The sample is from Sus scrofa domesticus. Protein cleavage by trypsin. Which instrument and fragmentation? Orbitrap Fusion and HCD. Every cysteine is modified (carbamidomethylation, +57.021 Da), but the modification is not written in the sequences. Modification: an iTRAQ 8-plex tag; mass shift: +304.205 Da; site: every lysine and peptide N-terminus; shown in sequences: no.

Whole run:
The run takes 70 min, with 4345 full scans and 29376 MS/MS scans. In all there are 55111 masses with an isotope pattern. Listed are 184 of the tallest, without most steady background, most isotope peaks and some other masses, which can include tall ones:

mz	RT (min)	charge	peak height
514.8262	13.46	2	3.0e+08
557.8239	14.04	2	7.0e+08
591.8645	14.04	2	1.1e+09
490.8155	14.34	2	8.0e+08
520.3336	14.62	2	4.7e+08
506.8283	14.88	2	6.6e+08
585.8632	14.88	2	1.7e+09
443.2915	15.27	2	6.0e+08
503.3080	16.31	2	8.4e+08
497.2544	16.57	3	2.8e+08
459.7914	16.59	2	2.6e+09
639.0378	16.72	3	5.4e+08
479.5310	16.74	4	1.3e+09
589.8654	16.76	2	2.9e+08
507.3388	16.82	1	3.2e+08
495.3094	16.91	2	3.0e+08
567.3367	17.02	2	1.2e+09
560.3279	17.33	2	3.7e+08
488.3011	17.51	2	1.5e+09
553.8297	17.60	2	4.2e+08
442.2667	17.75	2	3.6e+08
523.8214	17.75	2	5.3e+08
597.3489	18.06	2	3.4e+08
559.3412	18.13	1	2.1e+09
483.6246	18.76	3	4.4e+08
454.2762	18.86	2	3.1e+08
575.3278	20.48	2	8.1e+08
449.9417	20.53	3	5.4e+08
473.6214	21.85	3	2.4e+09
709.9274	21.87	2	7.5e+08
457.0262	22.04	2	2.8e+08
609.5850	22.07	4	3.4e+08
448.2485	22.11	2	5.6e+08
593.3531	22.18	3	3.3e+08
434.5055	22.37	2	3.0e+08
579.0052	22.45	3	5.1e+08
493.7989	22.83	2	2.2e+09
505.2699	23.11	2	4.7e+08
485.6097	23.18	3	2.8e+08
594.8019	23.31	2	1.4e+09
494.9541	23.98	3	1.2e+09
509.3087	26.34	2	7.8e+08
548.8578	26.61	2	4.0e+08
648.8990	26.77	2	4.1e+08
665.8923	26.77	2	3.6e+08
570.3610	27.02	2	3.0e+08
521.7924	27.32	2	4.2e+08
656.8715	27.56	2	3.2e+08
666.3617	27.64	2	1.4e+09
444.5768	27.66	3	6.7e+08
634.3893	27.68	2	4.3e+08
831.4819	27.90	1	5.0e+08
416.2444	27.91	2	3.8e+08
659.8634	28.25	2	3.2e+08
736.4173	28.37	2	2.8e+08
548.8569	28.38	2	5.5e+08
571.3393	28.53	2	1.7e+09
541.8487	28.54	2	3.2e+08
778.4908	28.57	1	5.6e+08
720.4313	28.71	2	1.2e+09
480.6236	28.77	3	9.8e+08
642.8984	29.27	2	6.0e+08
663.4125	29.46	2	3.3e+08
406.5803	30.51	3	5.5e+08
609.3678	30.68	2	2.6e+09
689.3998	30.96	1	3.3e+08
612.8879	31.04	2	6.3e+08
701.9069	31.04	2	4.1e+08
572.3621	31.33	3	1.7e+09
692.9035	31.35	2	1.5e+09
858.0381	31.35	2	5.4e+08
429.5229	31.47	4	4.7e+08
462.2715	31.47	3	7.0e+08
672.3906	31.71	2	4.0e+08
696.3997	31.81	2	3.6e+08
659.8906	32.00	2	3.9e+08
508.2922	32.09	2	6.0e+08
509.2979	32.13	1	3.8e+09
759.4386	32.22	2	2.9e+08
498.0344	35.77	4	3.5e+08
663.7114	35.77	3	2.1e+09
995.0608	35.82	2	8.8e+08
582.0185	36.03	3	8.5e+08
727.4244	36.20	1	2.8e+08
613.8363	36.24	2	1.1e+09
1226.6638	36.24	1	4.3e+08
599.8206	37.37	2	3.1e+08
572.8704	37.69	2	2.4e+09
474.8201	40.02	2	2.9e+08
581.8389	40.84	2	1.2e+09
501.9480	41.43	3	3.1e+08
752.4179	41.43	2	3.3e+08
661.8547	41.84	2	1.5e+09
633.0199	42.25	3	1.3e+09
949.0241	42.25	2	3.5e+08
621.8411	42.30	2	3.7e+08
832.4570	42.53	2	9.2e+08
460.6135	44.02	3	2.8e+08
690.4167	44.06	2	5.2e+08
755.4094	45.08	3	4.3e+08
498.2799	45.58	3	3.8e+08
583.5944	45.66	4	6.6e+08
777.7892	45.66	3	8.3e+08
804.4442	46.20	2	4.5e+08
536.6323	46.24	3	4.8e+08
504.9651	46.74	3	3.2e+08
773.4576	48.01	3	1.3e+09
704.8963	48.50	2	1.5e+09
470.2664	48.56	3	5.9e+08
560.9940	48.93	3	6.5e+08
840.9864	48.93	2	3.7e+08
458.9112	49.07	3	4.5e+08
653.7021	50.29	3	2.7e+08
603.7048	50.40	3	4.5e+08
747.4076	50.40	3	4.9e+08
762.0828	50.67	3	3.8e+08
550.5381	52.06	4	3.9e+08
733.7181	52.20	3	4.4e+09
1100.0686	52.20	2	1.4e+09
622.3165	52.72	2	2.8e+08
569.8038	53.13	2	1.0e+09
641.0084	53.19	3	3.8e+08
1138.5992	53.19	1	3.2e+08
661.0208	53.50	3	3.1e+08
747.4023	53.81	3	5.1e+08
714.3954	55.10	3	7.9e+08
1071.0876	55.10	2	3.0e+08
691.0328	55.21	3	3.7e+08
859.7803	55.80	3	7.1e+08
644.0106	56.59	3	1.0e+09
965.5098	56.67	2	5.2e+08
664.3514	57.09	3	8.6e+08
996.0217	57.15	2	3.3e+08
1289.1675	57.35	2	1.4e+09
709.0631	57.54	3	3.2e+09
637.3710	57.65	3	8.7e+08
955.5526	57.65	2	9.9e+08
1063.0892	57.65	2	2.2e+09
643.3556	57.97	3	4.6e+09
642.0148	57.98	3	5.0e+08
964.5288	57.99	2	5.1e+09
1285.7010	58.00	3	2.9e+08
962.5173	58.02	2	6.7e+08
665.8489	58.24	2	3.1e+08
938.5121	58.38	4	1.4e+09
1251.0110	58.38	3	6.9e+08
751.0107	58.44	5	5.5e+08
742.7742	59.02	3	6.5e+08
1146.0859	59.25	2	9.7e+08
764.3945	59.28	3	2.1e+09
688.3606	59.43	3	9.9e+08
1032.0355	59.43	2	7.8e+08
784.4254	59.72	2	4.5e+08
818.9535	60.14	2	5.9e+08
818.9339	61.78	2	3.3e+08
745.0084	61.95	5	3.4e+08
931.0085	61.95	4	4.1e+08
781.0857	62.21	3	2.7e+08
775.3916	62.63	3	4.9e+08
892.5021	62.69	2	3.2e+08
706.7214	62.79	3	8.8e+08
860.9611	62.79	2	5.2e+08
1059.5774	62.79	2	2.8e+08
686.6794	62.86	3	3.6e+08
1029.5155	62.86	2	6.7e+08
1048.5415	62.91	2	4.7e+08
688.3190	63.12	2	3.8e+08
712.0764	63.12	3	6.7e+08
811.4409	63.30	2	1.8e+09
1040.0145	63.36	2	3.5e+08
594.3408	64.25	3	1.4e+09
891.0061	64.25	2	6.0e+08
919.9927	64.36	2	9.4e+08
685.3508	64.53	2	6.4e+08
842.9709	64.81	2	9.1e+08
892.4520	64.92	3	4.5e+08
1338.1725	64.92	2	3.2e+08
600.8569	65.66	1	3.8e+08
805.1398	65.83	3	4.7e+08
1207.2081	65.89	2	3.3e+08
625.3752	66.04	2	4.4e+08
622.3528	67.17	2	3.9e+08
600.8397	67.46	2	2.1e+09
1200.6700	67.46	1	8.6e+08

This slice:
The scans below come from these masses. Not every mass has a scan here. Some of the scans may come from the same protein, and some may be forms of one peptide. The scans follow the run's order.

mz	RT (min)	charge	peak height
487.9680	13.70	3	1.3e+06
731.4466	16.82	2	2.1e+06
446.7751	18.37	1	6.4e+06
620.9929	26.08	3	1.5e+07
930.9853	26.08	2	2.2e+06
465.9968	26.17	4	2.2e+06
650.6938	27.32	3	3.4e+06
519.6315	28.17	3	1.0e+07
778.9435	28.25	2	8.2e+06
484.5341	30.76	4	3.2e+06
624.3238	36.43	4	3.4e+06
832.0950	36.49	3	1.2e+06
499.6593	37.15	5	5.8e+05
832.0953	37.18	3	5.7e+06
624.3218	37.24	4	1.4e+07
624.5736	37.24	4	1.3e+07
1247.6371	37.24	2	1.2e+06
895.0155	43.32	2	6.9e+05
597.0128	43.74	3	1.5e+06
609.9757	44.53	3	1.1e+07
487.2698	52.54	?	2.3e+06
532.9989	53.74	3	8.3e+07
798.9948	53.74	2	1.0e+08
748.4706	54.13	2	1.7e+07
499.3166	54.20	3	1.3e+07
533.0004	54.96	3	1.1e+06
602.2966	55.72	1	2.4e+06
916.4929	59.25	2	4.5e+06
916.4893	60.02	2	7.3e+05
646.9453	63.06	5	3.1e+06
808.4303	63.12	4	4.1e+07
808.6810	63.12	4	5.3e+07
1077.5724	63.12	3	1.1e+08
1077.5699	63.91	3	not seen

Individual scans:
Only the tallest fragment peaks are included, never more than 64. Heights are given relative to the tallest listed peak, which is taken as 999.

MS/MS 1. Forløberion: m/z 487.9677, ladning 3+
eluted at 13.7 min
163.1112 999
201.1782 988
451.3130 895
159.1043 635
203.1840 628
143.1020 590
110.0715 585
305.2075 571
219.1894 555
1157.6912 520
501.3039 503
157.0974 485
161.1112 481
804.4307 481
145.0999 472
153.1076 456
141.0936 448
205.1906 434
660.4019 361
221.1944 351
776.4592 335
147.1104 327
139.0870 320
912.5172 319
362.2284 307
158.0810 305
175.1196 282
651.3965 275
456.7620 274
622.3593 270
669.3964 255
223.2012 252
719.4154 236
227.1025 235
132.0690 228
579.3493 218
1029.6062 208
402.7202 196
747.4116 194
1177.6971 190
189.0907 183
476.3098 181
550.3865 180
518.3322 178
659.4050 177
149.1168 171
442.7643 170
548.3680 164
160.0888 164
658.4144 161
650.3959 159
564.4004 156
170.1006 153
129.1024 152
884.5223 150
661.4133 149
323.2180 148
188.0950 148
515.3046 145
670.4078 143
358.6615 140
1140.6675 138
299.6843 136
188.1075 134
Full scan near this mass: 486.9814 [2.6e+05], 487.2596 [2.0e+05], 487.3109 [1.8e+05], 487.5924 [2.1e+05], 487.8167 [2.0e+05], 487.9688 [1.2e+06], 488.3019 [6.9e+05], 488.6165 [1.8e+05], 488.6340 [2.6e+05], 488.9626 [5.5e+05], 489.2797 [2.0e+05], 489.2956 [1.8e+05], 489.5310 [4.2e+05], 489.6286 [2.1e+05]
Peak assignments: 451.3130 y1 +K, 550.3865 y2 +V, 362.2284 b1 +G, 518.3322 b2 +R, 912.5172 b6, 456.7620 b6^2+, 661.4133 y3-18, 501.3039 b2-17, 299.6843 b3-17^2+, 669.3964 b4-17, 884.5223 a6
Candidate: GRPAPEVK - very likely
Source protein: Titin (A0A480SN35)

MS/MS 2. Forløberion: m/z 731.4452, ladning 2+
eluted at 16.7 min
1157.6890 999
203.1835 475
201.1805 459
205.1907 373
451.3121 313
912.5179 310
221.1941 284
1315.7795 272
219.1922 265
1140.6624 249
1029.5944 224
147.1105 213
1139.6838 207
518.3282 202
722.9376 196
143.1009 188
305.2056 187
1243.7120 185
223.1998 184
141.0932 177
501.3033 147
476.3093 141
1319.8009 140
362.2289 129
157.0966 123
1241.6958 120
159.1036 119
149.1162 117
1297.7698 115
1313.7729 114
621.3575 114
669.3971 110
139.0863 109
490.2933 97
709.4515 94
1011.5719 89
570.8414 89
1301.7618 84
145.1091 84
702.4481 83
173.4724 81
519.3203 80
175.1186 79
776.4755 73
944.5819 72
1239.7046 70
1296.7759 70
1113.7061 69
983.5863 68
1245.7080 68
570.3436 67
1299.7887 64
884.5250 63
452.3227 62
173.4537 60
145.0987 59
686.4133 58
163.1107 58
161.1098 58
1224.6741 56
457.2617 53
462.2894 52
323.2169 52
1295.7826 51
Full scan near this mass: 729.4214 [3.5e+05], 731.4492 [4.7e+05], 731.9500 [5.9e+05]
Same neutral mass as scan 1, in a different charge state, but 3 min later. The peaks in common include scan 1's b1, b2, b6 and y1.
Peak assignments: 451.3121 y1 +K, 776.4755 y4 +PEV, 362.2289 b1 +G, 518.3282 b2 +R, 686.4133 b4 +PA, 912.5179 b6 +PE, 1011.5719 b7 +V, 501.3033 b2-17, 669.3971 b4-17, 983.5863 a7, 722.9376 p-17^2+
Candidate: GRPAPEVK - near certain
Source protein: Titin (A0A480SN35)

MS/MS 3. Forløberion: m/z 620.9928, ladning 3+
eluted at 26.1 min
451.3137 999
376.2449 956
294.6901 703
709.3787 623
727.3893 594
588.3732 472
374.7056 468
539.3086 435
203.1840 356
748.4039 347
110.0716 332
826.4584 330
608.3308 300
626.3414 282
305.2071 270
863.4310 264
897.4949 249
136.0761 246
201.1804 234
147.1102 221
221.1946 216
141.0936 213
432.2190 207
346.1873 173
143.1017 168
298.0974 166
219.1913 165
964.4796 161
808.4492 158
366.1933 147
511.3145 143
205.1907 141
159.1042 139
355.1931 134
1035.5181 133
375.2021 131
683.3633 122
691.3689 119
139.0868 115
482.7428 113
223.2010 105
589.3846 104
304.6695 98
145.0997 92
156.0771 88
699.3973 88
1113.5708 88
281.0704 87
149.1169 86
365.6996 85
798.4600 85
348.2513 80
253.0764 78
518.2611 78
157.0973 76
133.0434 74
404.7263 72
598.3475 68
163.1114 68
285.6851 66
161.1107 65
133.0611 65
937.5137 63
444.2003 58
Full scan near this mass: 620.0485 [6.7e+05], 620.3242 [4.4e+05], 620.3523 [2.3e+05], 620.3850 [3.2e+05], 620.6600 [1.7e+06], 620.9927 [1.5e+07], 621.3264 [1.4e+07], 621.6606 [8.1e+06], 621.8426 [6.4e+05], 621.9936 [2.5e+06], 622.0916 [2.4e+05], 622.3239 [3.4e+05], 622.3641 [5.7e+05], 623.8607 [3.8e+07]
Peak assignments: 451.3137 y1 +K, 588.3732 y2 +H, 294.6901 y2^2+, 748.4039 y3 +C, 374.7056 y3^2+, 863.4310 y4 +N[+0.9840], 432.2190 y4^2+, 964.4796 y5 +T, 482.7428 y5^2+, 1035.5181 y6 +A, 518.2611 y6^2+, 376.2449 b1 +A, 539.3086 b2 +Y, 626.3414 b3 +S, 727.3893 b4 +T, 826.4584 b5 +V, 897.4949 b6 +A, 1113.5708 b8 +TN[+0.9840], 366.1933 y3-17^2+, 608.3308 b3-18, 709.3787 b4-18, 808.4492 b5-18, 348.2513 a1, 511.3145 a2, 598.3475 a3, 699.3973 a4, 798.4600 a5, 298.0974 int CH, 110.0716 imm(H), 133.0434 imm(C(cam)), 136.0761 imm(Y)
Candidate: AYSTVATN[+0.9840]CHK - near certain
Source protein: Titin (A0A480SN35)

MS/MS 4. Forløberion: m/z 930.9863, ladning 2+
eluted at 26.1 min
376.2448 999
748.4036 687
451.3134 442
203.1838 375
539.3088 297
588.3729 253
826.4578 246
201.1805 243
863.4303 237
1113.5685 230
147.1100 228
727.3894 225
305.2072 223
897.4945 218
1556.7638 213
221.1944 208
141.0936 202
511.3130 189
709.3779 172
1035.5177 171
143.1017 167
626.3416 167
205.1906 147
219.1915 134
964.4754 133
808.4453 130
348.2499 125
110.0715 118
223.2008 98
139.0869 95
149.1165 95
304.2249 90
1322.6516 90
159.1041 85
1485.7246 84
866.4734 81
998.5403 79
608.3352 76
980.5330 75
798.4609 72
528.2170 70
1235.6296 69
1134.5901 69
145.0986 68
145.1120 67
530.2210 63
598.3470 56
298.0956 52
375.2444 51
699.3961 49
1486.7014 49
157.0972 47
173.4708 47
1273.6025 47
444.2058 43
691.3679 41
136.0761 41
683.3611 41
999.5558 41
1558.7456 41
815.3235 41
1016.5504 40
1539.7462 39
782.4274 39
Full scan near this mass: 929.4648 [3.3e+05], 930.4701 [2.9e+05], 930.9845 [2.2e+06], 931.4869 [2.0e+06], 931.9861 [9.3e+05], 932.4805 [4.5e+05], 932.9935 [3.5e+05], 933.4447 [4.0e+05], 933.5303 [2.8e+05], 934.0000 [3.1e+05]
The same neutral mass as scan 3, in a different charge state and at about the same time. Shared peaks include scan 3's b6, b8, y1, y2, y3, y4, y5 and y6.
Peak assignments: 451.3134 y1 +K, 588.3729 y2 +H, 748.4036 y3 +C, 863.4303 y4 +N[+0.9840], 964.4754 y5 +T, 1035.5177 y6 +A, 1134.5901 y7 +V, 1235.6296 y8 +T, 1322.6516 y9 +S, 1485.7246 y10 +Y, 376.2448 b1 +A, 539.3088 b2 +Y, 626.3416 b3 +S, 727.3894 b4 +T, 826.4578 b5 +V, 897.4945 b6 +A, 998.5403 b7 +T, 1113.5685 b8 +N[+0.9840], 1273.6025 b9 +C, 608.3352 b3-18, 709.3779 b4-18, 808.4453 b5-18, 980.5330 b7-18, 348.2499 a1, 511.3130 a2, 598.3470 a3, 699.3961 a4, 798.4609 a5, 298.0956 int CH, 110.0715 imm(H), 136.0761 imm(Y)
Candidate: AYSTVATN[+0.9840]CHK - near certain
Source protein: Titin (A0A480SN35)

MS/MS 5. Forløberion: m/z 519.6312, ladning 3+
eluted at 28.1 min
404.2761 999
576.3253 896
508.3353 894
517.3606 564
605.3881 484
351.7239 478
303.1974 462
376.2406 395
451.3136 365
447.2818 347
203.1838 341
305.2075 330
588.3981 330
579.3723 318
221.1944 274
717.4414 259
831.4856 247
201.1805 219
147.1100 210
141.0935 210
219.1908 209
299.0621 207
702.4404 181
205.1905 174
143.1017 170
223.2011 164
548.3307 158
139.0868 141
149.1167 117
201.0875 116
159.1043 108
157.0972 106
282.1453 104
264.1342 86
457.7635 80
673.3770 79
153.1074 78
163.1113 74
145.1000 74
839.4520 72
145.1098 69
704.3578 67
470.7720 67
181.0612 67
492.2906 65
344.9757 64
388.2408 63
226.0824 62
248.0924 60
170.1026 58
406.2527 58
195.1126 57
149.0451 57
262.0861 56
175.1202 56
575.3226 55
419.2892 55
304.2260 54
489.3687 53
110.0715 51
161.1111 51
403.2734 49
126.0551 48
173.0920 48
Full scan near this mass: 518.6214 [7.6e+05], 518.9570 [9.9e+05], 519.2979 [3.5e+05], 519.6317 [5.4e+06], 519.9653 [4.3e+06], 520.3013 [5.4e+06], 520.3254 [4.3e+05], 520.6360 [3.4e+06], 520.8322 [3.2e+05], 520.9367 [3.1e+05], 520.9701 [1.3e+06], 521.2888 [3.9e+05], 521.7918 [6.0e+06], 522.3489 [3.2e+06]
Peak assignments: 451.3136 y1 +K, 508.3353 y2 +G, 579.3723 y3 +A, 404.2761 b1 +V, 517.3606 b2 +I, 588.3981 b3 +A, 717.4414 b4 +E, 831.4856 b5 +N, 489.3687 a2, 305.2075 tag ion
Candidate: VIAENM[+15.9949]AGK - near certain
Source protein: Titin (A0A480SN35)
Likely interfering peptide: AAEPPSPPGK/3 at m/z 520.30, with 447.2818 b2, 576.3253 b3, 605.3881 y3, 673.3770 b4, 702.4404 y4

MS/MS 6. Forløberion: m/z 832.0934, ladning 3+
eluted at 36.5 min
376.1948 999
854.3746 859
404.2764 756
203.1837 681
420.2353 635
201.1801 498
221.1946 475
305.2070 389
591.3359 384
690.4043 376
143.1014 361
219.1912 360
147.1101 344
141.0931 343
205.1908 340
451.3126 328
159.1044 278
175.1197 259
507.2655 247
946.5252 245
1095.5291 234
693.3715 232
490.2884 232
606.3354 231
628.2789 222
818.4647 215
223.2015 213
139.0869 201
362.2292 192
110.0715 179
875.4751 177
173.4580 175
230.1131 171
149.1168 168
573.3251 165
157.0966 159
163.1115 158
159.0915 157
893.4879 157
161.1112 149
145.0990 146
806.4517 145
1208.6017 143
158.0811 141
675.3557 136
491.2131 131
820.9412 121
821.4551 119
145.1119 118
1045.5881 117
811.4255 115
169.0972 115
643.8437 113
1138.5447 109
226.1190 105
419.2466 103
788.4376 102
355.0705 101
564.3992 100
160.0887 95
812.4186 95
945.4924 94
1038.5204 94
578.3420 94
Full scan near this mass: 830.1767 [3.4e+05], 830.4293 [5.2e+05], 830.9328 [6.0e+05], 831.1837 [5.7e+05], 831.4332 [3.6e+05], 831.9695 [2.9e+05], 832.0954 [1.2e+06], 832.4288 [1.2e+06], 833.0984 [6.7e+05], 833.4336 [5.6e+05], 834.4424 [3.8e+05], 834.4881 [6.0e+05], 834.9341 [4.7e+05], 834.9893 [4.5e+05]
Peak assignments: 175.1197 y1 +R, 160.0887 y3^2+ +GS, 376.1948 y4 +G, 491.2131 y5 +D, 628.2789 y6 +H, 854.3746 y8 +PE, 643.8437 y9^2+ +K, 420.2353 b1 +N[+0.9840], 507.2655 b2 +S, 606.3354 b3 +V, 693.3715 b4 +S, 806.4517 b5 +L, 893.4879 b6 +S, 1208.6017 b8 +WE, 675.3557 b4-18, 788.4376 b5-18, 875.4751 b6-18, 578.3420 a3, 110.0715 imm(H), 159.0915 imm(W)
Candidate: N[+0.9840]SVSLSWEKPEHDGGSR - near certain
Source protein: Titin (A0A480SN35)

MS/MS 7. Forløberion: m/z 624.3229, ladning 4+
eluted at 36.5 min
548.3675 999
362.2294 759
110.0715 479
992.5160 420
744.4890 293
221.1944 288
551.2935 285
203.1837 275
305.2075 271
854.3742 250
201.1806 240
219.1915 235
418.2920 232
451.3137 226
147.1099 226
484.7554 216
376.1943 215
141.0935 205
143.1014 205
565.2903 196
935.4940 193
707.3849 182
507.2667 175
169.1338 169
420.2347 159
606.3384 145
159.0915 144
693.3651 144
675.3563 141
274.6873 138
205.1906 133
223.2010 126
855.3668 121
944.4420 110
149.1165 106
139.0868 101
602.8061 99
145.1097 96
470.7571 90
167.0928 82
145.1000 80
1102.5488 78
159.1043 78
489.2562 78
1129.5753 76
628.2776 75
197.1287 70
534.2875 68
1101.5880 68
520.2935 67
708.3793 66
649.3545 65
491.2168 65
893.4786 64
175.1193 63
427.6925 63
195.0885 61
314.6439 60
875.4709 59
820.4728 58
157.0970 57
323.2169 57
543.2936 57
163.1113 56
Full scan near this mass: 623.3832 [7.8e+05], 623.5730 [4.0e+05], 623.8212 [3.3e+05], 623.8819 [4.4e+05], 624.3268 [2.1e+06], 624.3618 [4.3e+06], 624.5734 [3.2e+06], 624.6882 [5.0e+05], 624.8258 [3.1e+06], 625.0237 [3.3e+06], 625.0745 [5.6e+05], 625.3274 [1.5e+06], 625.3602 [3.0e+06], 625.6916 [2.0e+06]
Same neutral mass as scan 6, at another charge and at about the same time. The peaks in common include scan 6's b3, b4, b6, y1, y4, y5, y6 and y8.
Peak assignments: 175.1193 y1 +R, 376.1943 y4 +GGS, 491.2168 y5 +D, 628.2776 y6 +H, 314.6439 y6^2+, 854.3742 y8 +PE, 427.6925 y8^2+, 420.2347 b1 +N[+0.9840], 507.2667 b2 +S, 606.3384 b3 +V, 693.3651 b4 +S, 893.4786 b6 +LS, 489.2562 b2-18, 675.3563 b4-18, 875.4709 b6-18, 110.0715 imm(H), 159.0915 imm(W)
Candidate: N[+0.9840]SVSLSWEKPEHDGGSR - near certain
Source protein: Titin (A0A480SN35)

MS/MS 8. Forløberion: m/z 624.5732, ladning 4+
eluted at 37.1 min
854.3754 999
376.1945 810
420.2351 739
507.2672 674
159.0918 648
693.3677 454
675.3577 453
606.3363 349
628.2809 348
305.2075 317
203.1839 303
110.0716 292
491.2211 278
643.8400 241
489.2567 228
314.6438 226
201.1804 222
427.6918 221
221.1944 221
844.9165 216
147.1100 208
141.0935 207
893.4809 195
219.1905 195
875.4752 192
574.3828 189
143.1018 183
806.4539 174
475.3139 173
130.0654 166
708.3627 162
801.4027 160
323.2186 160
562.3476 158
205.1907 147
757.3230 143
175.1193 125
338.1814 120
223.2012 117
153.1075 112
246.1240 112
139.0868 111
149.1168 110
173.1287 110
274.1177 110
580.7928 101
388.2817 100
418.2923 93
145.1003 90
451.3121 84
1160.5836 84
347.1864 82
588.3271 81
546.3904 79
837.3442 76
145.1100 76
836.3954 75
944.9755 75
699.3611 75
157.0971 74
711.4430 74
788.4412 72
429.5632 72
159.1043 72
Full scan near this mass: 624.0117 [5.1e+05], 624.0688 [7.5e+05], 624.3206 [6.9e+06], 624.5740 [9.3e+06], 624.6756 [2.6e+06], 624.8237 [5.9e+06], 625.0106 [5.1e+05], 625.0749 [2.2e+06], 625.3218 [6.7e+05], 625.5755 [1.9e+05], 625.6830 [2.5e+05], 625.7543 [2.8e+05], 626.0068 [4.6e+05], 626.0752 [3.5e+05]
Peak assignments: 175.1193 y1 +R, 376.1945 y4 +GGS, 491.2211 y5 +D, 628.2809 y6 +H, 314.6438 y6^2+, 757.3230 y7 +E, 854.3754 y8 +P, 427.6918 y8^2+, 643.8400 y9^2+ +K, 429.5632 y9^3+, 708.3627 y10^2+ +E, 801.4027 y11^2+ +W, 844.9165 y12^2+ +S, 944.9755 y14^2+ +SL, 420.2351 b1 +N[+0.9840], 507.2672 b2 +S, 606.3363 b3 +V, 693.3677 b4 +S, 806.4539 b5 +L, 893.4809 b6 +S, 1160.5836 b16^2+, 837.3442 y8-17, 699.3611 y10-18^2+, 836.3954 y12-17^2+, 489.2567 b2-18, 588.3271 b3-18, 675.3577 b4-18, 788.4412 b5-18, 875.4752 b6-18, 246.1240 int SW-28, 274.1177 int SW, 562.3476 int EK, 110.0716 imm(H), 159.0918 imm(W)
Candidate: N[+0.9840]SVSLSWEKPEHDGGSR selected as M+1 - very likely
Source protein: Titin (A0A480SN35)

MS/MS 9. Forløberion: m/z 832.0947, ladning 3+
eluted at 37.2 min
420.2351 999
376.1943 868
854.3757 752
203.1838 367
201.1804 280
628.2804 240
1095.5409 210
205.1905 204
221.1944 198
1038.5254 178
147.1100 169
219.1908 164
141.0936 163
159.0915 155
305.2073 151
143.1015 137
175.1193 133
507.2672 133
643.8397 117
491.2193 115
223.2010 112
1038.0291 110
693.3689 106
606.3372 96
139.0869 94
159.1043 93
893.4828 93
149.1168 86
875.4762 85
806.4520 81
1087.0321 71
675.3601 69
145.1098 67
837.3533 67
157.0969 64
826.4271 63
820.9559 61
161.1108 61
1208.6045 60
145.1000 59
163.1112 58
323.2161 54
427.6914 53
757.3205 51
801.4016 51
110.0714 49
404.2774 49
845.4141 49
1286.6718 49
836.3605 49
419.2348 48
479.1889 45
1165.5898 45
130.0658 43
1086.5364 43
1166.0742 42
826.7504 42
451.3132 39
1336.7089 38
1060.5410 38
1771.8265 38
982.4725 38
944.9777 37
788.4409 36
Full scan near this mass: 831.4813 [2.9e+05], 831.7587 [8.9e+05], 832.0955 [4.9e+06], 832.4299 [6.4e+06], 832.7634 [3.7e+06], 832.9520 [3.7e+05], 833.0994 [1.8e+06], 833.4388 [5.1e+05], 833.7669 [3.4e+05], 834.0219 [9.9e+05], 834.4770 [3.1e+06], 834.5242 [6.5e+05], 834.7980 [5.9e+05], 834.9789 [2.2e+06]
The same neutral mass as scan 7, in a different charge state. The peaks in common include that scan's b4, b6, y1, y4, y5, y6, y8 and y8^2+.
Peak assignments: 175.1193 y1 +R, 376.1943 y4 +GGS, 491.2193 y5 +D, 628.2804 y6 +H, 757.3205 y7 +E, 854.3757 y8 +P, 427.6914 y8^2+, 1286.6718 y9 +K, 643.8397 y9^2+, 801.4016 y11^2+ +WE, 944.9777 y14^2+ +SLS, 1038.0291 y16^2+ +SV, 420.2351 b1 +N[+0.9840], 507.2672 b2 +S, 606.3372 b3 +V, 693.3689 b4 +S, 806.4520 b5 +L, 893.4828 b6 +S, 1208.6045 b8 +WE, 820.9559 b9^2+ +K, 836.3605 y8-18, 837.3533 y8-17, 675.3601 b4-18, 788.4409 b5-18, 875.4762 b6-18, 826.4271 p-17^3+, 479.1889 int PEHD, 110.0714 imm(H), 159.0915 imm(W), 1038.5254 y16^2+ iso1
Candidate: N[+0.9840]SVSLSWEKPEHDGGSR - near certain
Source protein: Titin (A0A480SN35)

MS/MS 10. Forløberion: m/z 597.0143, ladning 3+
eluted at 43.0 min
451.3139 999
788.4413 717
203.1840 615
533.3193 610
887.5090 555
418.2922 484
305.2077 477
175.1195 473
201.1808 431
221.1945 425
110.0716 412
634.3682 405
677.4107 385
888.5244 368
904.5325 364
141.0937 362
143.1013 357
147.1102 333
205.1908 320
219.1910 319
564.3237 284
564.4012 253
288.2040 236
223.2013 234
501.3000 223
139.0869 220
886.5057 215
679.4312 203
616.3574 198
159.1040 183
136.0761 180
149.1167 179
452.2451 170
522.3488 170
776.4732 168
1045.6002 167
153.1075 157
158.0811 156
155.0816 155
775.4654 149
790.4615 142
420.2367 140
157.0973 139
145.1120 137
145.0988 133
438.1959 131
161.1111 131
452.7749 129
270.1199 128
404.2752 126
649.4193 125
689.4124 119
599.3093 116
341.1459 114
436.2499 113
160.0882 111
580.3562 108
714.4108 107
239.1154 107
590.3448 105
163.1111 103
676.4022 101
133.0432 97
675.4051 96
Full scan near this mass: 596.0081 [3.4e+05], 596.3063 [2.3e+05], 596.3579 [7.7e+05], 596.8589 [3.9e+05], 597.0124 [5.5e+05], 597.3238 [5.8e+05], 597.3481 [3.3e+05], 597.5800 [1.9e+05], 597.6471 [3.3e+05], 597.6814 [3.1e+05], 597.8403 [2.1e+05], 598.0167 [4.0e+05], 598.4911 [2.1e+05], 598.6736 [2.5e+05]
Peak assignments: 451.3139 y1 +K, 564.4012 y2 +L, 679.4312 y3 +D, 904.5325 y5 +PQ, 452.7749 y5^2+, 501.3000 y6^2+ +P, 418.2922 b1 +L, 533.3193 b2 +D, 634.3682 b3 +T, 788.4413 b5 +PG, 790.4615 y4-17, 887.5090 y5-17, 616.3574 b3-18, 341.1459 int PQD, 438.1959 int PPQD
Candidate: LDTPGPPQDLK - near certain
Source protein: Titin (A0A480SN35)

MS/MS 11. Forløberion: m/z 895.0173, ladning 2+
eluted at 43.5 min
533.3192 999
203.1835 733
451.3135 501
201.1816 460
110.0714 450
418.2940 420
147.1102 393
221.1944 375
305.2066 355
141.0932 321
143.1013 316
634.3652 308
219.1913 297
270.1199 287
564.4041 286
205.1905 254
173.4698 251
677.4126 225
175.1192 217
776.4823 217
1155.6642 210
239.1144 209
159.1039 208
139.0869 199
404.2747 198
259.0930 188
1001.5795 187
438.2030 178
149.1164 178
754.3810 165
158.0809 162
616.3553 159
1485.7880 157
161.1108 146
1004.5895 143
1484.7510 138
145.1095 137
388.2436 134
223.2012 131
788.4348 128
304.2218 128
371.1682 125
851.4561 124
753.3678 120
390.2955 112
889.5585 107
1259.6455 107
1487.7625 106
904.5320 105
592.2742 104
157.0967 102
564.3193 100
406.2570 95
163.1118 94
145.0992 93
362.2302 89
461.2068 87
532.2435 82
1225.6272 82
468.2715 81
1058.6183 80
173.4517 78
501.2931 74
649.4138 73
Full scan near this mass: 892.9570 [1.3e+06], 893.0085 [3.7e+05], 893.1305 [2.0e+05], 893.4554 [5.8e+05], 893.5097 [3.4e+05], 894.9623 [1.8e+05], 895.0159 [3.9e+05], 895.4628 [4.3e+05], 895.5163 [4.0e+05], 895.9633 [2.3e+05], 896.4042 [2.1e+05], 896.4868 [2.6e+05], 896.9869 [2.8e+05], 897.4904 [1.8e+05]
The same neutral mass as scan 10, at another charge. Shared peaks include scan 10's b1, b2, b3, b5, y1, y2, y5 and y6^2+.
Peak assignments: 451.3135 y1 +K, 564.4041 y2 +L, 904.5320 y5 +PQD, 1001.5795 y6 +P, 501.2931 y6^2+, 1058.6183 y7 +G, 1155.6642 y8 +P, 418.2940 b1 +L, 533.3192 b2 +D, 634.3652 b3 +T, 788.4348 b5 +PG, 1225.6272 b9, 616.3553 b3-18, 390.2955 a1
Candidate: LDTPGPPQDLK - near certain
Source protein: Titin (A0A480SN35)

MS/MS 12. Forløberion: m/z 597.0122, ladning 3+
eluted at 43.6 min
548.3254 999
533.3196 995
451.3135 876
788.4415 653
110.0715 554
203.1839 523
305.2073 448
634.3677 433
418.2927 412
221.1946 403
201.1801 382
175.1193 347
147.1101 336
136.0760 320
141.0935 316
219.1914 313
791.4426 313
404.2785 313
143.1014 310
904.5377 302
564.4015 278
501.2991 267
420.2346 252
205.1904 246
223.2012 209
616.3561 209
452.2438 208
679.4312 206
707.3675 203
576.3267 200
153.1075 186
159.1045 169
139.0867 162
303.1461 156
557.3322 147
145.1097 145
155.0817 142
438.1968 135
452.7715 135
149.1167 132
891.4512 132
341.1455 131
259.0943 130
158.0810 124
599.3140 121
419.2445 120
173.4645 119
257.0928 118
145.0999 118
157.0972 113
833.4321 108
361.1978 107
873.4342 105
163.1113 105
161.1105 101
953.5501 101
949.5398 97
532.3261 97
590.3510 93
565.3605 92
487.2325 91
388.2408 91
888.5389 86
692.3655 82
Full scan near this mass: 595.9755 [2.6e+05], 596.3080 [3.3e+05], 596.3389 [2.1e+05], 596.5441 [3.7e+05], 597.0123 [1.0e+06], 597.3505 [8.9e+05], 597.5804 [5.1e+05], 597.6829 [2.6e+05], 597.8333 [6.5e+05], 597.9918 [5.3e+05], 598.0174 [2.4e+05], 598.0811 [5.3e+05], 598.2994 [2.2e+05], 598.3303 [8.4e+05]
Same neutral mass as scan 11, in a different charge state and at about the same time. The peaks in common include scan 11's b1, b2, b3, b5, y1, y2, y5 and y6^2+.
Peak assignments: 451.3135 y1 +K, 564.4015 y2 +L, 679.4312 y3 +D, 904.5377 y5 +PQ, 452.7715 y5^2+, 501.2991 y6^2+ +P, 418.2927 b1 +L, 533.3196 b2 +D, 634.3677 b3 +T, 788.4415 b5 +PG, 616.3561 b3-18, 341.1455 int PQD, 438.1968 int PPQD
Candidate: LDTPGPPQDLK - near certain
Source protein: Titin (A0A480SN35)

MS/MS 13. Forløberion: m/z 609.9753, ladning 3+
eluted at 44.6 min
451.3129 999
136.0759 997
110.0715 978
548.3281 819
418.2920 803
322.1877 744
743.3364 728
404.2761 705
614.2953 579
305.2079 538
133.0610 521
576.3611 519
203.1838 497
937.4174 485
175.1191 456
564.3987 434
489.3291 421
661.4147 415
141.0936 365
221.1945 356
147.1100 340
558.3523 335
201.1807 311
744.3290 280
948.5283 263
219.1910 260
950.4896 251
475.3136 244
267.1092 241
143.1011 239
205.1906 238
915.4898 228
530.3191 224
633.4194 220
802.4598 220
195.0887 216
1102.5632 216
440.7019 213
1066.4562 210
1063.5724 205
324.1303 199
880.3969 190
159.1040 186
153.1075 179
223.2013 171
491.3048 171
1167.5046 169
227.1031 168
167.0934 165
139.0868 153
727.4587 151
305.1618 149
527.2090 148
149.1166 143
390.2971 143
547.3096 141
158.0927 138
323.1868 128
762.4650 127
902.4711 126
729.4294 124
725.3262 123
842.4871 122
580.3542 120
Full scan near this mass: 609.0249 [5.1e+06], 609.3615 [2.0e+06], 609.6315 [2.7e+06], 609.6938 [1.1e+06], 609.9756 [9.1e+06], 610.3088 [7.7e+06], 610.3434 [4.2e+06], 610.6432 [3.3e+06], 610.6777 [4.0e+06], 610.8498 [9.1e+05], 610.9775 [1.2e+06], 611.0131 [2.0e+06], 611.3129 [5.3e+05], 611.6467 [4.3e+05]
Peak assignments: 175.1191 y1 +R, 322.1877 y2 +F, 614.2953 y4 +YE, 743.3364 y5 +E, 880.3969 y6 +H, 440.7019 y6^2+, 937.4174 y7 +G, 1066.4562 y8 +E, 1167.5046 y9 +T, 404.2761 b1 +V, 491.3048 b2 +S, 548.3281 b3 +G, 661.4147 b4 +L, 762.4650 b5 +T, 948.5283 b7 +EG, 158.0927 y1-17, 305.1618 y2-17, 725.3262 y5-18, 530.3191 b3-18, 633.4194 a4, 167.0934 int GH-28, 195.0887 int GH, 267.1092 int HE, 324.1303 int EGH, 110.0715 imm(H), 136.0759 imm(Y)
Candidate: VSGLTEGHEYEFR - near certain
Source protein: Titin (A0A480SN35)

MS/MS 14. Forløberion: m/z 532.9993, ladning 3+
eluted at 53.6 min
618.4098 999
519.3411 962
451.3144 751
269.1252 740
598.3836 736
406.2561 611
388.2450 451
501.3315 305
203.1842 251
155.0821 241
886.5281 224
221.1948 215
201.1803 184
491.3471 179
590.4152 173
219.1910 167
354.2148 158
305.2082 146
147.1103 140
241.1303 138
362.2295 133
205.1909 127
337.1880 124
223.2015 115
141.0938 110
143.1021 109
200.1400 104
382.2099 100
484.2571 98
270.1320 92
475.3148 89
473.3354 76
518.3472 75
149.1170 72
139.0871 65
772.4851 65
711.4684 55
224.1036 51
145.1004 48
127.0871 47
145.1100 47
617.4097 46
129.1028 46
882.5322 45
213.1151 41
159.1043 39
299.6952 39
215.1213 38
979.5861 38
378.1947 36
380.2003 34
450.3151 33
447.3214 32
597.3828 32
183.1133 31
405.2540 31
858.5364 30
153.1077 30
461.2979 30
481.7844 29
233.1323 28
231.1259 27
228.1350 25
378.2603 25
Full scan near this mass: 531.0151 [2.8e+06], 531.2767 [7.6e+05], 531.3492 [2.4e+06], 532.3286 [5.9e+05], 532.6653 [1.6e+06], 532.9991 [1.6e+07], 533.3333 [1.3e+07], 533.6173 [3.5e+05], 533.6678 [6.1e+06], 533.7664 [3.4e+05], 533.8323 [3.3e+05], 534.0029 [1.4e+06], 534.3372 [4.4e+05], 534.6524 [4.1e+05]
Peak assignments: 451.3144 y1 +K, 598.3836 y2 +F, 299.6952 y2^2+, 711.4684 y3 +I, 882.5322 y5 +GN, 979.5861 y6 +P, 406.2561 b1 +T, 519.3411 b2 +I, 618.4098 b3 +V, 772.4851 b5 +PG, 886.5281 b6 +N, 481.7844 y6-17^2+, 501.3315 b2-18, 378.2603 a1, 491.3471 a2, 590.4152 a3, 858.5364 a6, 127.0871 int PG-28, 155.0821 int PG, 200.1400 int NI-28, 228.1350 int NI, 269.1252 int PGN, 382.2099 int PGNI
Candidate: TIVPGNIFK - near certain
Source protein: Titin (A0A480SN35)

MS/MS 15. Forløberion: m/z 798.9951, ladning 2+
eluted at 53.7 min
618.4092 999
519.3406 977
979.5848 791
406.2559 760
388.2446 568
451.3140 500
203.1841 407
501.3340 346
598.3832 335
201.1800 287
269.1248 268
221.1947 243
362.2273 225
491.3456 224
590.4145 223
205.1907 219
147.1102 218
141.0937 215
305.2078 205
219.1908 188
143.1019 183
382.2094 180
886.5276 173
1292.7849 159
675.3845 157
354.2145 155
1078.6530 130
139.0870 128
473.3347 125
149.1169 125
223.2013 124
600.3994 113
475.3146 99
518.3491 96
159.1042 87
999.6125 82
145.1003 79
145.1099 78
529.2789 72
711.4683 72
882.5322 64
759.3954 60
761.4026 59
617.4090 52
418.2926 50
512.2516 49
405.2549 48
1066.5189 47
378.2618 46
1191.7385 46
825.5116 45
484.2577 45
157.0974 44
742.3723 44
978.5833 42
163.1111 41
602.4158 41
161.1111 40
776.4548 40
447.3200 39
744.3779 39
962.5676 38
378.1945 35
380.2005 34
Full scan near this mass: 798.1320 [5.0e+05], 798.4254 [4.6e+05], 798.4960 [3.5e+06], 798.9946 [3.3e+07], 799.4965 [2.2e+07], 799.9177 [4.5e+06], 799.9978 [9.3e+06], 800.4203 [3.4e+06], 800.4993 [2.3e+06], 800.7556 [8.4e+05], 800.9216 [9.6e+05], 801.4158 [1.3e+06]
The same neutral mass as scan 14, at another charge and at about the same time. The peaks in common include scan 14's b2, b3, b6, y1, y2, y3, y5 and y6.
Peak assignments: 451.3140 y1 +K, 598.3832 y2 +F, 711.4683 y3 +I, 825.5116 y4 +N, 882.5322 y5 +G, 979.5848 y6 +P, 1078.6530 y7 +V, 1191.7385 y8 +I, 406.2559 b1 +T, 519.3406 b2 +I, 618.4092 b3 +V, 886.5276 b6 +PGN, 999.6125 b7 +I, 962.5676 y6-17, 501.3340 b2-18, 600.3994 b3-18, 378.2618 a1, 491.3456 a2, 590.4145 a3, 269.1248 int PGN, 382.2094 int PGNI, 529.2789 int PGNIF
Candidate: TIVPGNIFK - near certain
Source protein: Titin (A0A480SN35)

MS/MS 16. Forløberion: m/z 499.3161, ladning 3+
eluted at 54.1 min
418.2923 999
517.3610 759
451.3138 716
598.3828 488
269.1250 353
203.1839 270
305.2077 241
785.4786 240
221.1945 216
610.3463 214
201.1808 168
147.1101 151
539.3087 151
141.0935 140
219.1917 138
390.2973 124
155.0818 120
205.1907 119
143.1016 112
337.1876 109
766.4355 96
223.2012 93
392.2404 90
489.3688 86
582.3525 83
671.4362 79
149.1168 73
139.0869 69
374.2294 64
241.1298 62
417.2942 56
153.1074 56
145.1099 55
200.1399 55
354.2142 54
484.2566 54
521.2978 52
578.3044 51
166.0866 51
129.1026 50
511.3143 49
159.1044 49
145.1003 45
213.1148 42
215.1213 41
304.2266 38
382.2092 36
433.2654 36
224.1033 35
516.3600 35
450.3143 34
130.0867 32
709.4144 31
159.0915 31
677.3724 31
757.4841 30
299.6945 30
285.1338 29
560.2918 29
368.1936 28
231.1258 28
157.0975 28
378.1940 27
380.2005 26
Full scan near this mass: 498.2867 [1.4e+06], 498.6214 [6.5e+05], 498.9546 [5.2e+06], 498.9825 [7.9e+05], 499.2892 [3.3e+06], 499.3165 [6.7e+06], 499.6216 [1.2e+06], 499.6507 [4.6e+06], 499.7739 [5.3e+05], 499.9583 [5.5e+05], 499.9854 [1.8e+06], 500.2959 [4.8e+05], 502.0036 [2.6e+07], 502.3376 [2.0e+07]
Relative to scan 15, the neutral mass is about 101.05 Da lighter. Shared peaks include that scan's y1 and y2. Moved by the same mass: scan 15's b2 to 418.2923 (b1 here), b3 to 517.3610 (b2 here), b6 to 785.4786 (b5 here).
Peak assignments: 451.3138 y1 +K, 598.3828 y2 +F, 299.6945 y2^2+, 418.2923 b1 +I, 517.3610 b2 +V, 671.4362 b4 +PG, 785.4786 b5 +N, 390.2973 a1, 489.3688 a2, 757.4841 a5, 155.0818 int PG, 305.2077 tag ion
Candidate: IVPGNIFK - near certain
Source protein: Titin (A0A480SN35)

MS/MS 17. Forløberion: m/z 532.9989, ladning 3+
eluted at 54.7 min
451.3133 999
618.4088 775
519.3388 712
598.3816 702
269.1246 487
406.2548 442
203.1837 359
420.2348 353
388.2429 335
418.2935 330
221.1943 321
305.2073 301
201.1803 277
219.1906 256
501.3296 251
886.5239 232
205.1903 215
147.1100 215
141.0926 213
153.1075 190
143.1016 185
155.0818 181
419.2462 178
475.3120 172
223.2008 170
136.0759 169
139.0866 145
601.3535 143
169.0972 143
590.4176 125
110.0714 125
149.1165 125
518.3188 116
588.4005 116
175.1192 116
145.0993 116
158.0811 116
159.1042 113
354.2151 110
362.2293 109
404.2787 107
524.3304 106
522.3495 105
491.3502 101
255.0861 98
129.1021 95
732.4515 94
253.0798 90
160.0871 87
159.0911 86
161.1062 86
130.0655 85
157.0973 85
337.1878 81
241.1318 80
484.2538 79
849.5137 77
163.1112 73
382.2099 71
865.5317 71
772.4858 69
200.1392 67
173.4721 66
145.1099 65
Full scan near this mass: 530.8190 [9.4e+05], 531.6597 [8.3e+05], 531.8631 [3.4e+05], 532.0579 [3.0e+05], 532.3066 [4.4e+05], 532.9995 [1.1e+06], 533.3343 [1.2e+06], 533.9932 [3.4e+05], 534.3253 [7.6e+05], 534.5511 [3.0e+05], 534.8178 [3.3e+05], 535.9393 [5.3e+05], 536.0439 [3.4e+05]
The same neutral mass as scan 15, at another charge. Recurring here: scan 15's b1, b2, b3, b6, y1 and y2.
Peak assignments: 451.3133 y1 +K, 598.3816 y2 +F, 406.2548 b1 +T, 519.3388 b2 +I, 618.4088 b3 +V, 772.4858 b5 +PG, 886.5239 b6 +N, 501.3296 b2-18, 491.3502 a2, 590.4176 a3, 269.1246 int PGN, 305.2073 tag ion
Candidate: TIVPGNIFK - near certain
Source protein: Titin (A0A480SN35)

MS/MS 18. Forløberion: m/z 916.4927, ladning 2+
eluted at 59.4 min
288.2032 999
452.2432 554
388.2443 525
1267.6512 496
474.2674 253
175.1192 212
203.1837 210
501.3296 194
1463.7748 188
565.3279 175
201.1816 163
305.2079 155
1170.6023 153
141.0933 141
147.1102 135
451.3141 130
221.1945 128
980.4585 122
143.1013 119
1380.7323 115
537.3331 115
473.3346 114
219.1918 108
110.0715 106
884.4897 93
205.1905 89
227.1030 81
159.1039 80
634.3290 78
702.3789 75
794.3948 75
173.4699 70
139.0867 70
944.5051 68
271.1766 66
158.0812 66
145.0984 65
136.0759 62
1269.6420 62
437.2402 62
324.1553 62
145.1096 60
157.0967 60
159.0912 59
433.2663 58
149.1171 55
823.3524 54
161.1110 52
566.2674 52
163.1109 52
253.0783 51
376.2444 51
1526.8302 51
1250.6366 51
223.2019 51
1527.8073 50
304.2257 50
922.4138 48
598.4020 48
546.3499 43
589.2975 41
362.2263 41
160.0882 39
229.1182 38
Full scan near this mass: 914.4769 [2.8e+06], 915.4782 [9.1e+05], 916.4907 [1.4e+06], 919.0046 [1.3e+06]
Peak assignments: 175.1192 y1 +R, 288.2032 y2 +L, 474.2674 y4 +AD, 589.2975 y5 +D, 702.3789 y6 +L, 944.5051 y8 +IE, 1170.6023 y10 +PE, 1267.6512 y11 +P, 634.3290 y11^2+, 1380.7323 y12 +L, 452.2432 b1 +M[+15.9949], 565.3279 b2 +L, 271.1766 y2-17, 1250.6366 y11-17, 537.3331 a2, 884.4897 p-64^2+, 227.1030 int PE, 229.1182 int LD, 324.1553 int PPE, 437.2402 int LPPE
Candidate: M[+15.9949]LPPEIELDADLR - near certain
Source protein: Titin (A0A480SN35)

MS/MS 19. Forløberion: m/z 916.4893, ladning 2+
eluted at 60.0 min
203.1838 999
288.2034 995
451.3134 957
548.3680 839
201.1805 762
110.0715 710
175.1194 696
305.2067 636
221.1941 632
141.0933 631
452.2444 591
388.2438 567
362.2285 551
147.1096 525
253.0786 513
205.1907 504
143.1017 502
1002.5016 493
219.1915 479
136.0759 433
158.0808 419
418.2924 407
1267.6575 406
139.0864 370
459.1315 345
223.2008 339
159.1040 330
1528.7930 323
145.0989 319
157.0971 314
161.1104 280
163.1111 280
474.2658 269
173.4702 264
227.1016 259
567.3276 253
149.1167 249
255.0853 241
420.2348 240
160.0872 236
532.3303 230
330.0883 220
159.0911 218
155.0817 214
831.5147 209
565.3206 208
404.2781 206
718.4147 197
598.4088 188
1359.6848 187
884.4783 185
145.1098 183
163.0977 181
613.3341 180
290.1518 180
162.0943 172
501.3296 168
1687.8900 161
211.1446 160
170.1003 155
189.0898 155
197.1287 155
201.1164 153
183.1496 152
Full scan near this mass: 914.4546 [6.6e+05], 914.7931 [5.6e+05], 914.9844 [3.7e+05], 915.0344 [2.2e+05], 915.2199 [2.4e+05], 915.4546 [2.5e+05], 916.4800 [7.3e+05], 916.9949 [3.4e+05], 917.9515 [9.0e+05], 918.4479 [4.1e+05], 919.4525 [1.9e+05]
Same precursor as scan 18. The peaks in common include scan 18's b1, y1, y2, y4 and y11.
Peak assignments: 175.1194 y1 +R, 288.2034 y2 +L, 474.2658 y4 +AD, 1267.6575 y11, 452.2444 b1 +M[+15.9949]
Candidate: M[+15.9949]LPPEIELDADLR - very likely
Source protein: Titin (A0A480SN35)

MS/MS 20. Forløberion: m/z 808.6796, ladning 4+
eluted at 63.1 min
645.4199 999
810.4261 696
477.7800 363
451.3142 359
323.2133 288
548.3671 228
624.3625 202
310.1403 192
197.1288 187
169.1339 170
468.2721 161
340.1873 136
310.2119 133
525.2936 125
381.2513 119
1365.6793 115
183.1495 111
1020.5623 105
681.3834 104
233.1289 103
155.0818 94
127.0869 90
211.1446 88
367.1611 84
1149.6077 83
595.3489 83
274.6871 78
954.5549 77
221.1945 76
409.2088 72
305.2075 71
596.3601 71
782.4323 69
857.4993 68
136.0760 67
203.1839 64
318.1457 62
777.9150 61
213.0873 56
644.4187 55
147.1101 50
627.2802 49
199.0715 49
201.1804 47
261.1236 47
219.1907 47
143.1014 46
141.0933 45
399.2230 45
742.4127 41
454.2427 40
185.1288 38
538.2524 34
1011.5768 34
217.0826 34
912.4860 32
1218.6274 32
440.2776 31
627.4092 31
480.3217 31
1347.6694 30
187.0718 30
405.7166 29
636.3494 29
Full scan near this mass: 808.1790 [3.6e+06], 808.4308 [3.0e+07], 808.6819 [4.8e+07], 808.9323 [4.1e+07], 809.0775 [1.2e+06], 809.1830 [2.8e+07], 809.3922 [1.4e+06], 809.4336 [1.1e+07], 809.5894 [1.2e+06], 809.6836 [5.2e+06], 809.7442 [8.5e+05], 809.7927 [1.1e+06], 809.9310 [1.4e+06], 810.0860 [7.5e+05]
Peak assignments: 451.3142 y1 +K, 548.3671 y2 +P, 274.6871 y2^2+, 645.4199 y3 +P, 323.2133 y3^2+, 857.4993 y5 +PD, 954.5549 y6 +P, 477.7800 y6^2+, 1011.5768 y7 +G, 636.3494 y9^2+ +PY, 468.2721 b1 +Y, 525.2936 b2 +G, 624.3625 b3 +V, 681.3834 b4 +G, 810.4261 b5 +E, 1020.5623 b7 +PL, 1149.6077 b8 +E, 1365.6793 b10 +SE, 627.4092 y3-18, 1218.6274 b9-18, 1347.6694 b10-18, 440.2776 a1, 596.3601 a3, 782.4323 a5, 127.0869 int GP-28, 155.0818 int GP, 169.1339 int PV-28, 183.1495 int PL-28, 185.1288 int LA, 187.0718 int GE, 197.1288 int PV, 199.0715 int ES-18, 211.1446 int PL, 213.0873 int DP, 217.0826 int ES, 233.1289 int PY-28, 261.1236 int PY, 310.1403 int PPD, 310.2119 int PVL, 318.1457 int PYG, 340.1873 int EPL, 367.1611 int GPPD, 399.2230 int LAVD, 136.0760 imm(Y)
Candidate: YGVGEPLESEPVLAVDPYGPPDPPK selected as M+1 - near certain
Source protein: Titin (A0A480SN35)

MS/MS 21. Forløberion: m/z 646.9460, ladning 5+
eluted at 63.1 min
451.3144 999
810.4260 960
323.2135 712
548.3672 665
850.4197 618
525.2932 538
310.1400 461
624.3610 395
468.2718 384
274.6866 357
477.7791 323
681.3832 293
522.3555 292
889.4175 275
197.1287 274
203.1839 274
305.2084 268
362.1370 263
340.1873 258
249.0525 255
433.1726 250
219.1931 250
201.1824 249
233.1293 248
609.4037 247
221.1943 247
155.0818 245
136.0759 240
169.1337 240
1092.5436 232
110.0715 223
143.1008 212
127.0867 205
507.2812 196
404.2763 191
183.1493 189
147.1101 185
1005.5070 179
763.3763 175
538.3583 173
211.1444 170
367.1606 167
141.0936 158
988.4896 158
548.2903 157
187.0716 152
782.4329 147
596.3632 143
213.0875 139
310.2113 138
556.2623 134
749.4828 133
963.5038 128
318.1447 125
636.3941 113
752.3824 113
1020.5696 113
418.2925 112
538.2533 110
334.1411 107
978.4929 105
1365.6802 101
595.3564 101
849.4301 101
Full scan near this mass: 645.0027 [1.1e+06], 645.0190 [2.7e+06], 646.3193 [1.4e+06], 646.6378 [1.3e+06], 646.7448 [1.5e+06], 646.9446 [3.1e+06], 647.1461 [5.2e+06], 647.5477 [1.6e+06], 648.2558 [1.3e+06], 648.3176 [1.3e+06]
Peak assignments: 451.3144 y1 +K, 548.3672 y2 +P, 274.6866 y2^2+, 323.2135 y3^2+ +P, 477.7791 y6^2+ +PPD, 468.2718 b1 +Y, 525.2932 b2 +G, 624.3610 b3 +V, 681.3832 b4 +G, 810.4260 b5 +E, 1020.5696 b7 +PL, 1365.6802 b10 +ESE, 507.2812 b2-18, 596.3632 a3, 782.4329 a5, 310.1400 int PPD, 310.2113 int PVL, 318.1447 int PYG, 340.1873 int EPL, 367.1606 int GPPD, 136.0759 imm(Y), 305.2084 tag ion
Candidate: YGVGEPLESEPVLAVDPYGPPDPPK - very likely
Source protein: Titin (A0A480SN35)

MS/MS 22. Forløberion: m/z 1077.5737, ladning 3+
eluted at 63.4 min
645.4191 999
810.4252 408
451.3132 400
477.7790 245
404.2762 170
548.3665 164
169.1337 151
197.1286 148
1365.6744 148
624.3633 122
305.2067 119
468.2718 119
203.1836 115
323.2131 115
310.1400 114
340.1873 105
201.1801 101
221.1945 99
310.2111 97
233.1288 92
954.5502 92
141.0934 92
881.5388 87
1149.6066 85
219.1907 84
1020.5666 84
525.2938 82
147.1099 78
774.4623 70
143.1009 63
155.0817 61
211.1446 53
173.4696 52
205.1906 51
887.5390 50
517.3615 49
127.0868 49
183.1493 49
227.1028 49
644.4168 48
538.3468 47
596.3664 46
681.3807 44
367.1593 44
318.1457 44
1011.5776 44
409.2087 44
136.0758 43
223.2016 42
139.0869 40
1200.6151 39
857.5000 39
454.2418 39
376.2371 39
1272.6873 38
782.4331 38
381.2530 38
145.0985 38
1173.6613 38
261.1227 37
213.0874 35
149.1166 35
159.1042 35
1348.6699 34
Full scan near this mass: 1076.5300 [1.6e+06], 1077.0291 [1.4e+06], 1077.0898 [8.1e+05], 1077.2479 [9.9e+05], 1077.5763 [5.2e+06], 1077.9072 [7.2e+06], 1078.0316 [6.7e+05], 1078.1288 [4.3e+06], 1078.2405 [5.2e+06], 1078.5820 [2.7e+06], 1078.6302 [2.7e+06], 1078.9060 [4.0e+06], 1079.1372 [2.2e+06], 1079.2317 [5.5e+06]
The same neutral mass as scan 21, at another charge and at about the same time. Recurring here: scan 21's b4, b5, b7, b10, y1, y2, y3^2+ and y6^2+.
Peak assignments: 451.3132 y1 +K, 548.3665 y2 +P, 645.4191 y3 +P, 323.2131 y3^2+, 857.5000 y5 +PD, 954.5502 y6 +P, 477.7790 y6^2+, 1011.5776 y7 +G, 468.2718 b1 +Y, 525.2938 b2 +G, 624.3633 b3 +V, 681.3807 b4 +G, 810.4252 b5 +E, 1020.5666 b7 +PL, 1149.6066 b8 +E, 1365.6744 b10 +SE, 596.3664 a3, 782.4331 a5, 127.0868 int GP-28, 155.0817 int GP, 169.1337 int PV-28, 183.1493 int PL-28, 197.1286 int PV, 211.1446 int PL, 213.0874 int DP, 227.1028 int EP, 233.1288 int PY-28, 261.1227 int PY, 310.1400 int PPD, 310.2111 int PVL, 340.1873 int EPL, 367.1593 int GPPD, 136.0758 imm(Y)
Candidate: YGVGEPLESEPVLAVDPYGPPDPPK - near certain
Source protein: Titin (A0A480SN35)

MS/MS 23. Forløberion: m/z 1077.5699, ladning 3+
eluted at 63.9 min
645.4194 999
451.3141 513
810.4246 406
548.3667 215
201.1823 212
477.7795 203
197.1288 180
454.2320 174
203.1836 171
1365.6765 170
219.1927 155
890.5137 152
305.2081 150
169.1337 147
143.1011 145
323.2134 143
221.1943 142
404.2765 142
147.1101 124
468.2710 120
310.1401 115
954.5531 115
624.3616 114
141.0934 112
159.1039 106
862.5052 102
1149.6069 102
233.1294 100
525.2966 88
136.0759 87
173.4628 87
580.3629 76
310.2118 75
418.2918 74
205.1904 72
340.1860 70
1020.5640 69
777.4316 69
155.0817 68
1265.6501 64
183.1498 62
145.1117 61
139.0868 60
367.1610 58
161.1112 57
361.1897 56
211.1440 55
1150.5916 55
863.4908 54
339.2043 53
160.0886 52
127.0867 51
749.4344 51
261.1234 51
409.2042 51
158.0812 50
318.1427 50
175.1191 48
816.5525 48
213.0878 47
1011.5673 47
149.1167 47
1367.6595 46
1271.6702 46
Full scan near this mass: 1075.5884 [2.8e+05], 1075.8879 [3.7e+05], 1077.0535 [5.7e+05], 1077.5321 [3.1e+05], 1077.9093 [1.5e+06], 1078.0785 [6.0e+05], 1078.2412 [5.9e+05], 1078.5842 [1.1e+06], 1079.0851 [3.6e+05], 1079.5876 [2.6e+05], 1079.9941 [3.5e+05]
Same neutral mass as scan 21, in a different charge state. Recurring here: that scan's b3, b5, b7, b10, y1, y2, y3^2+ and y6^2+.
Peak assignments: 451.3141 y1 +K, 548.3667 y2 +P, 645.4194 y3 +P, 323.2134 y3^2+, 954.5531 y6 +PPD, 477.7795 y6^2+, 1011.5673 y7 +G, 1271.6702 y9 +PY, 468.2710 b1 +Y, 525.2966 b2 +G, 624.3616 b3 +V, 810.4246 b5 +GE, 1020.5640 b7 +PL, 1149.6069 b8 +E, 1365.6765 b10 +SE, 127.0867 int GP-28, 155.0817 int GP, 169.1337 int PV-28, 183.1498 int PL-28, 197.1288 int PV, 211.1440 int PL, 213.0878 int DP, 261.1234 int PY, 310.1401 int PPD, 310.2118 int PVL, 318.1427 int PYG, 340.1860 int EPL, 367.1610 int GPPD, 136.0759 imm(Y), 305.2081 tag ion
Candidate: YGVGEPLESEPVLAVDPYGPPDPPK - near certain
Source protein: Titin (A0A480SN35)

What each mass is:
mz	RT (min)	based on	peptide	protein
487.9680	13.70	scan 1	GRPAPEVK	Titin (A0A480SN35)
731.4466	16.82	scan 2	GRPAPEVK	Titin (A0A480SN35)
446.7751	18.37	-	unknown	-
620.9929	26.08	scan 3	AYSTVATN[+0.9840]CHK	Titin (A0A480SN35)
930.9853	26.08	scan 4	AYSTVATN[+0.9840]CHK	Titin (A0A480SN35)
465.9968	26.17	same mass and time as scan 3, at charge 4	AYSTVATN[+0.9840]CHK	Titin (A0A480SN35)
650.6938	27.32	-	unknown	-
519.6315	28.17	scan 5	VIAENM[+15.9949]AGK	Titin (A0A480SN35)
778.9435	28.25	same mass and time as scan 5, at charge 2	VIAENM[+15.9949]AGK	Titin (A0A480SN35)
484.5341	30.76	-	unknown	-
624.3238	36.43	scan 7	N[+0.9840]SVSLSWEKPEHDGGSR	Titin (A0A480SN35)
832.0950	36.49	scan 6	N[+0.9840]SVSLSWEKPEHDGGSR	Titin (A0A480SN35)
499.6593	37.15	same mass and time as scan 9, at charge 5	N[+0.9840]SVSLSWEKPEHDGGSR	Titin (A0A480SN35)
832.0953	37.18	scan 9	N[+0.9840]SVSLSWEKPEHDGGSR	Titin (A0A480SN35)
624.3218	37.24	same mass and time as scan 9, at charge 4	N[+0.9840]SVSLSWEKPEHDGGSR	Titin (A0A480SN35)
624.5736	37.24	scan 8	N[+0.9840]SVSLSWEKPEHDGGSR selected as M+1	Titin (A0A480SN35)
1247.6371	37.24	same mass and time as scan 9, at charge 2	N[+0.9840]SVSLSWEKPEHDGGSR	Titin (A0A480SN35)
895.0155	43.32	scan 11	LDTPGPPQDLK	Titin (A0A480SN35)
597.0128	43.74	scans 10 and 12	LDTPGPPQDLK	Titin (A0A480SN35)
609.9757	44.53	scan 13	VSGLTEGHEYEFR	Titin (A0A480SN35)
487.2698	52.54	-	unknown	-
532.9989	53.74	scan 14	TIVPGNIFK	Titin (A0A480SN35)
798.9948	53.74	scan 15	TIVPGNIFK	Titin (A0A480SN35)
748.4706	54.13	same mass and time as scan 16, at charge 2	IVPGNIFK	Titin (A0A480SN35)
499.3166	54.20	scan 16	IVPGNIFK	Titin (A0A480SN35)
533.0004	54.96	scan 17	TIVPGNIFK	Titin (A0A480SN35)
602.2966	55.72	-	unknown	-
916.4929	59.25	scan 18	M[+15.9949]LPPEIELDADLR	Titin (A0A480SN35)
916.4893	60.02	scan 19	M[+15.9949]LPPEIELDADLR	Titin (A0A480SN35)
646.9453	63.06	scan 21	YGVGEPLESEPVLAVDPYGPPDPPK	Titin (A0A480SN35)
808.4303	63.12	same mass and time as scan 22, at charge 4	YGVGEPLESEPVLAVDPYGPPDPPK	Titin (A0A480SN35)
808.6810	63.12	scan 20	YGVGEPLESEPVLAVDPYGPPDPPK selected as M+1	Titin (A0A480SN35)
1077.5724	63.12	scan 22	YGVGEPLESEPVLAVDPYGPPDPPK	Titin (A0A480SN35)
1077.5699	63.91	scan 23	YGVGEPLESEPVLAVDPYGPPDPPK	Titin (A0A480SN35)

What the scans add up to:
- Scans 1, 2, 3, 4, 5, 6, 7, 8, 9, 10, 11, 12, 13, 14, 15, 16, 17, 18, 19, 20, 21, 22 and 23: 10 peptides of Titin (A0A480SN35). These scans cover residues 16086-16094, 16108-16116, 16410-16434, 16491-16503, 16630-16642, 16661-16668, 16724-16734, 16772-16782 and 16838-16854 of its 28113 residues.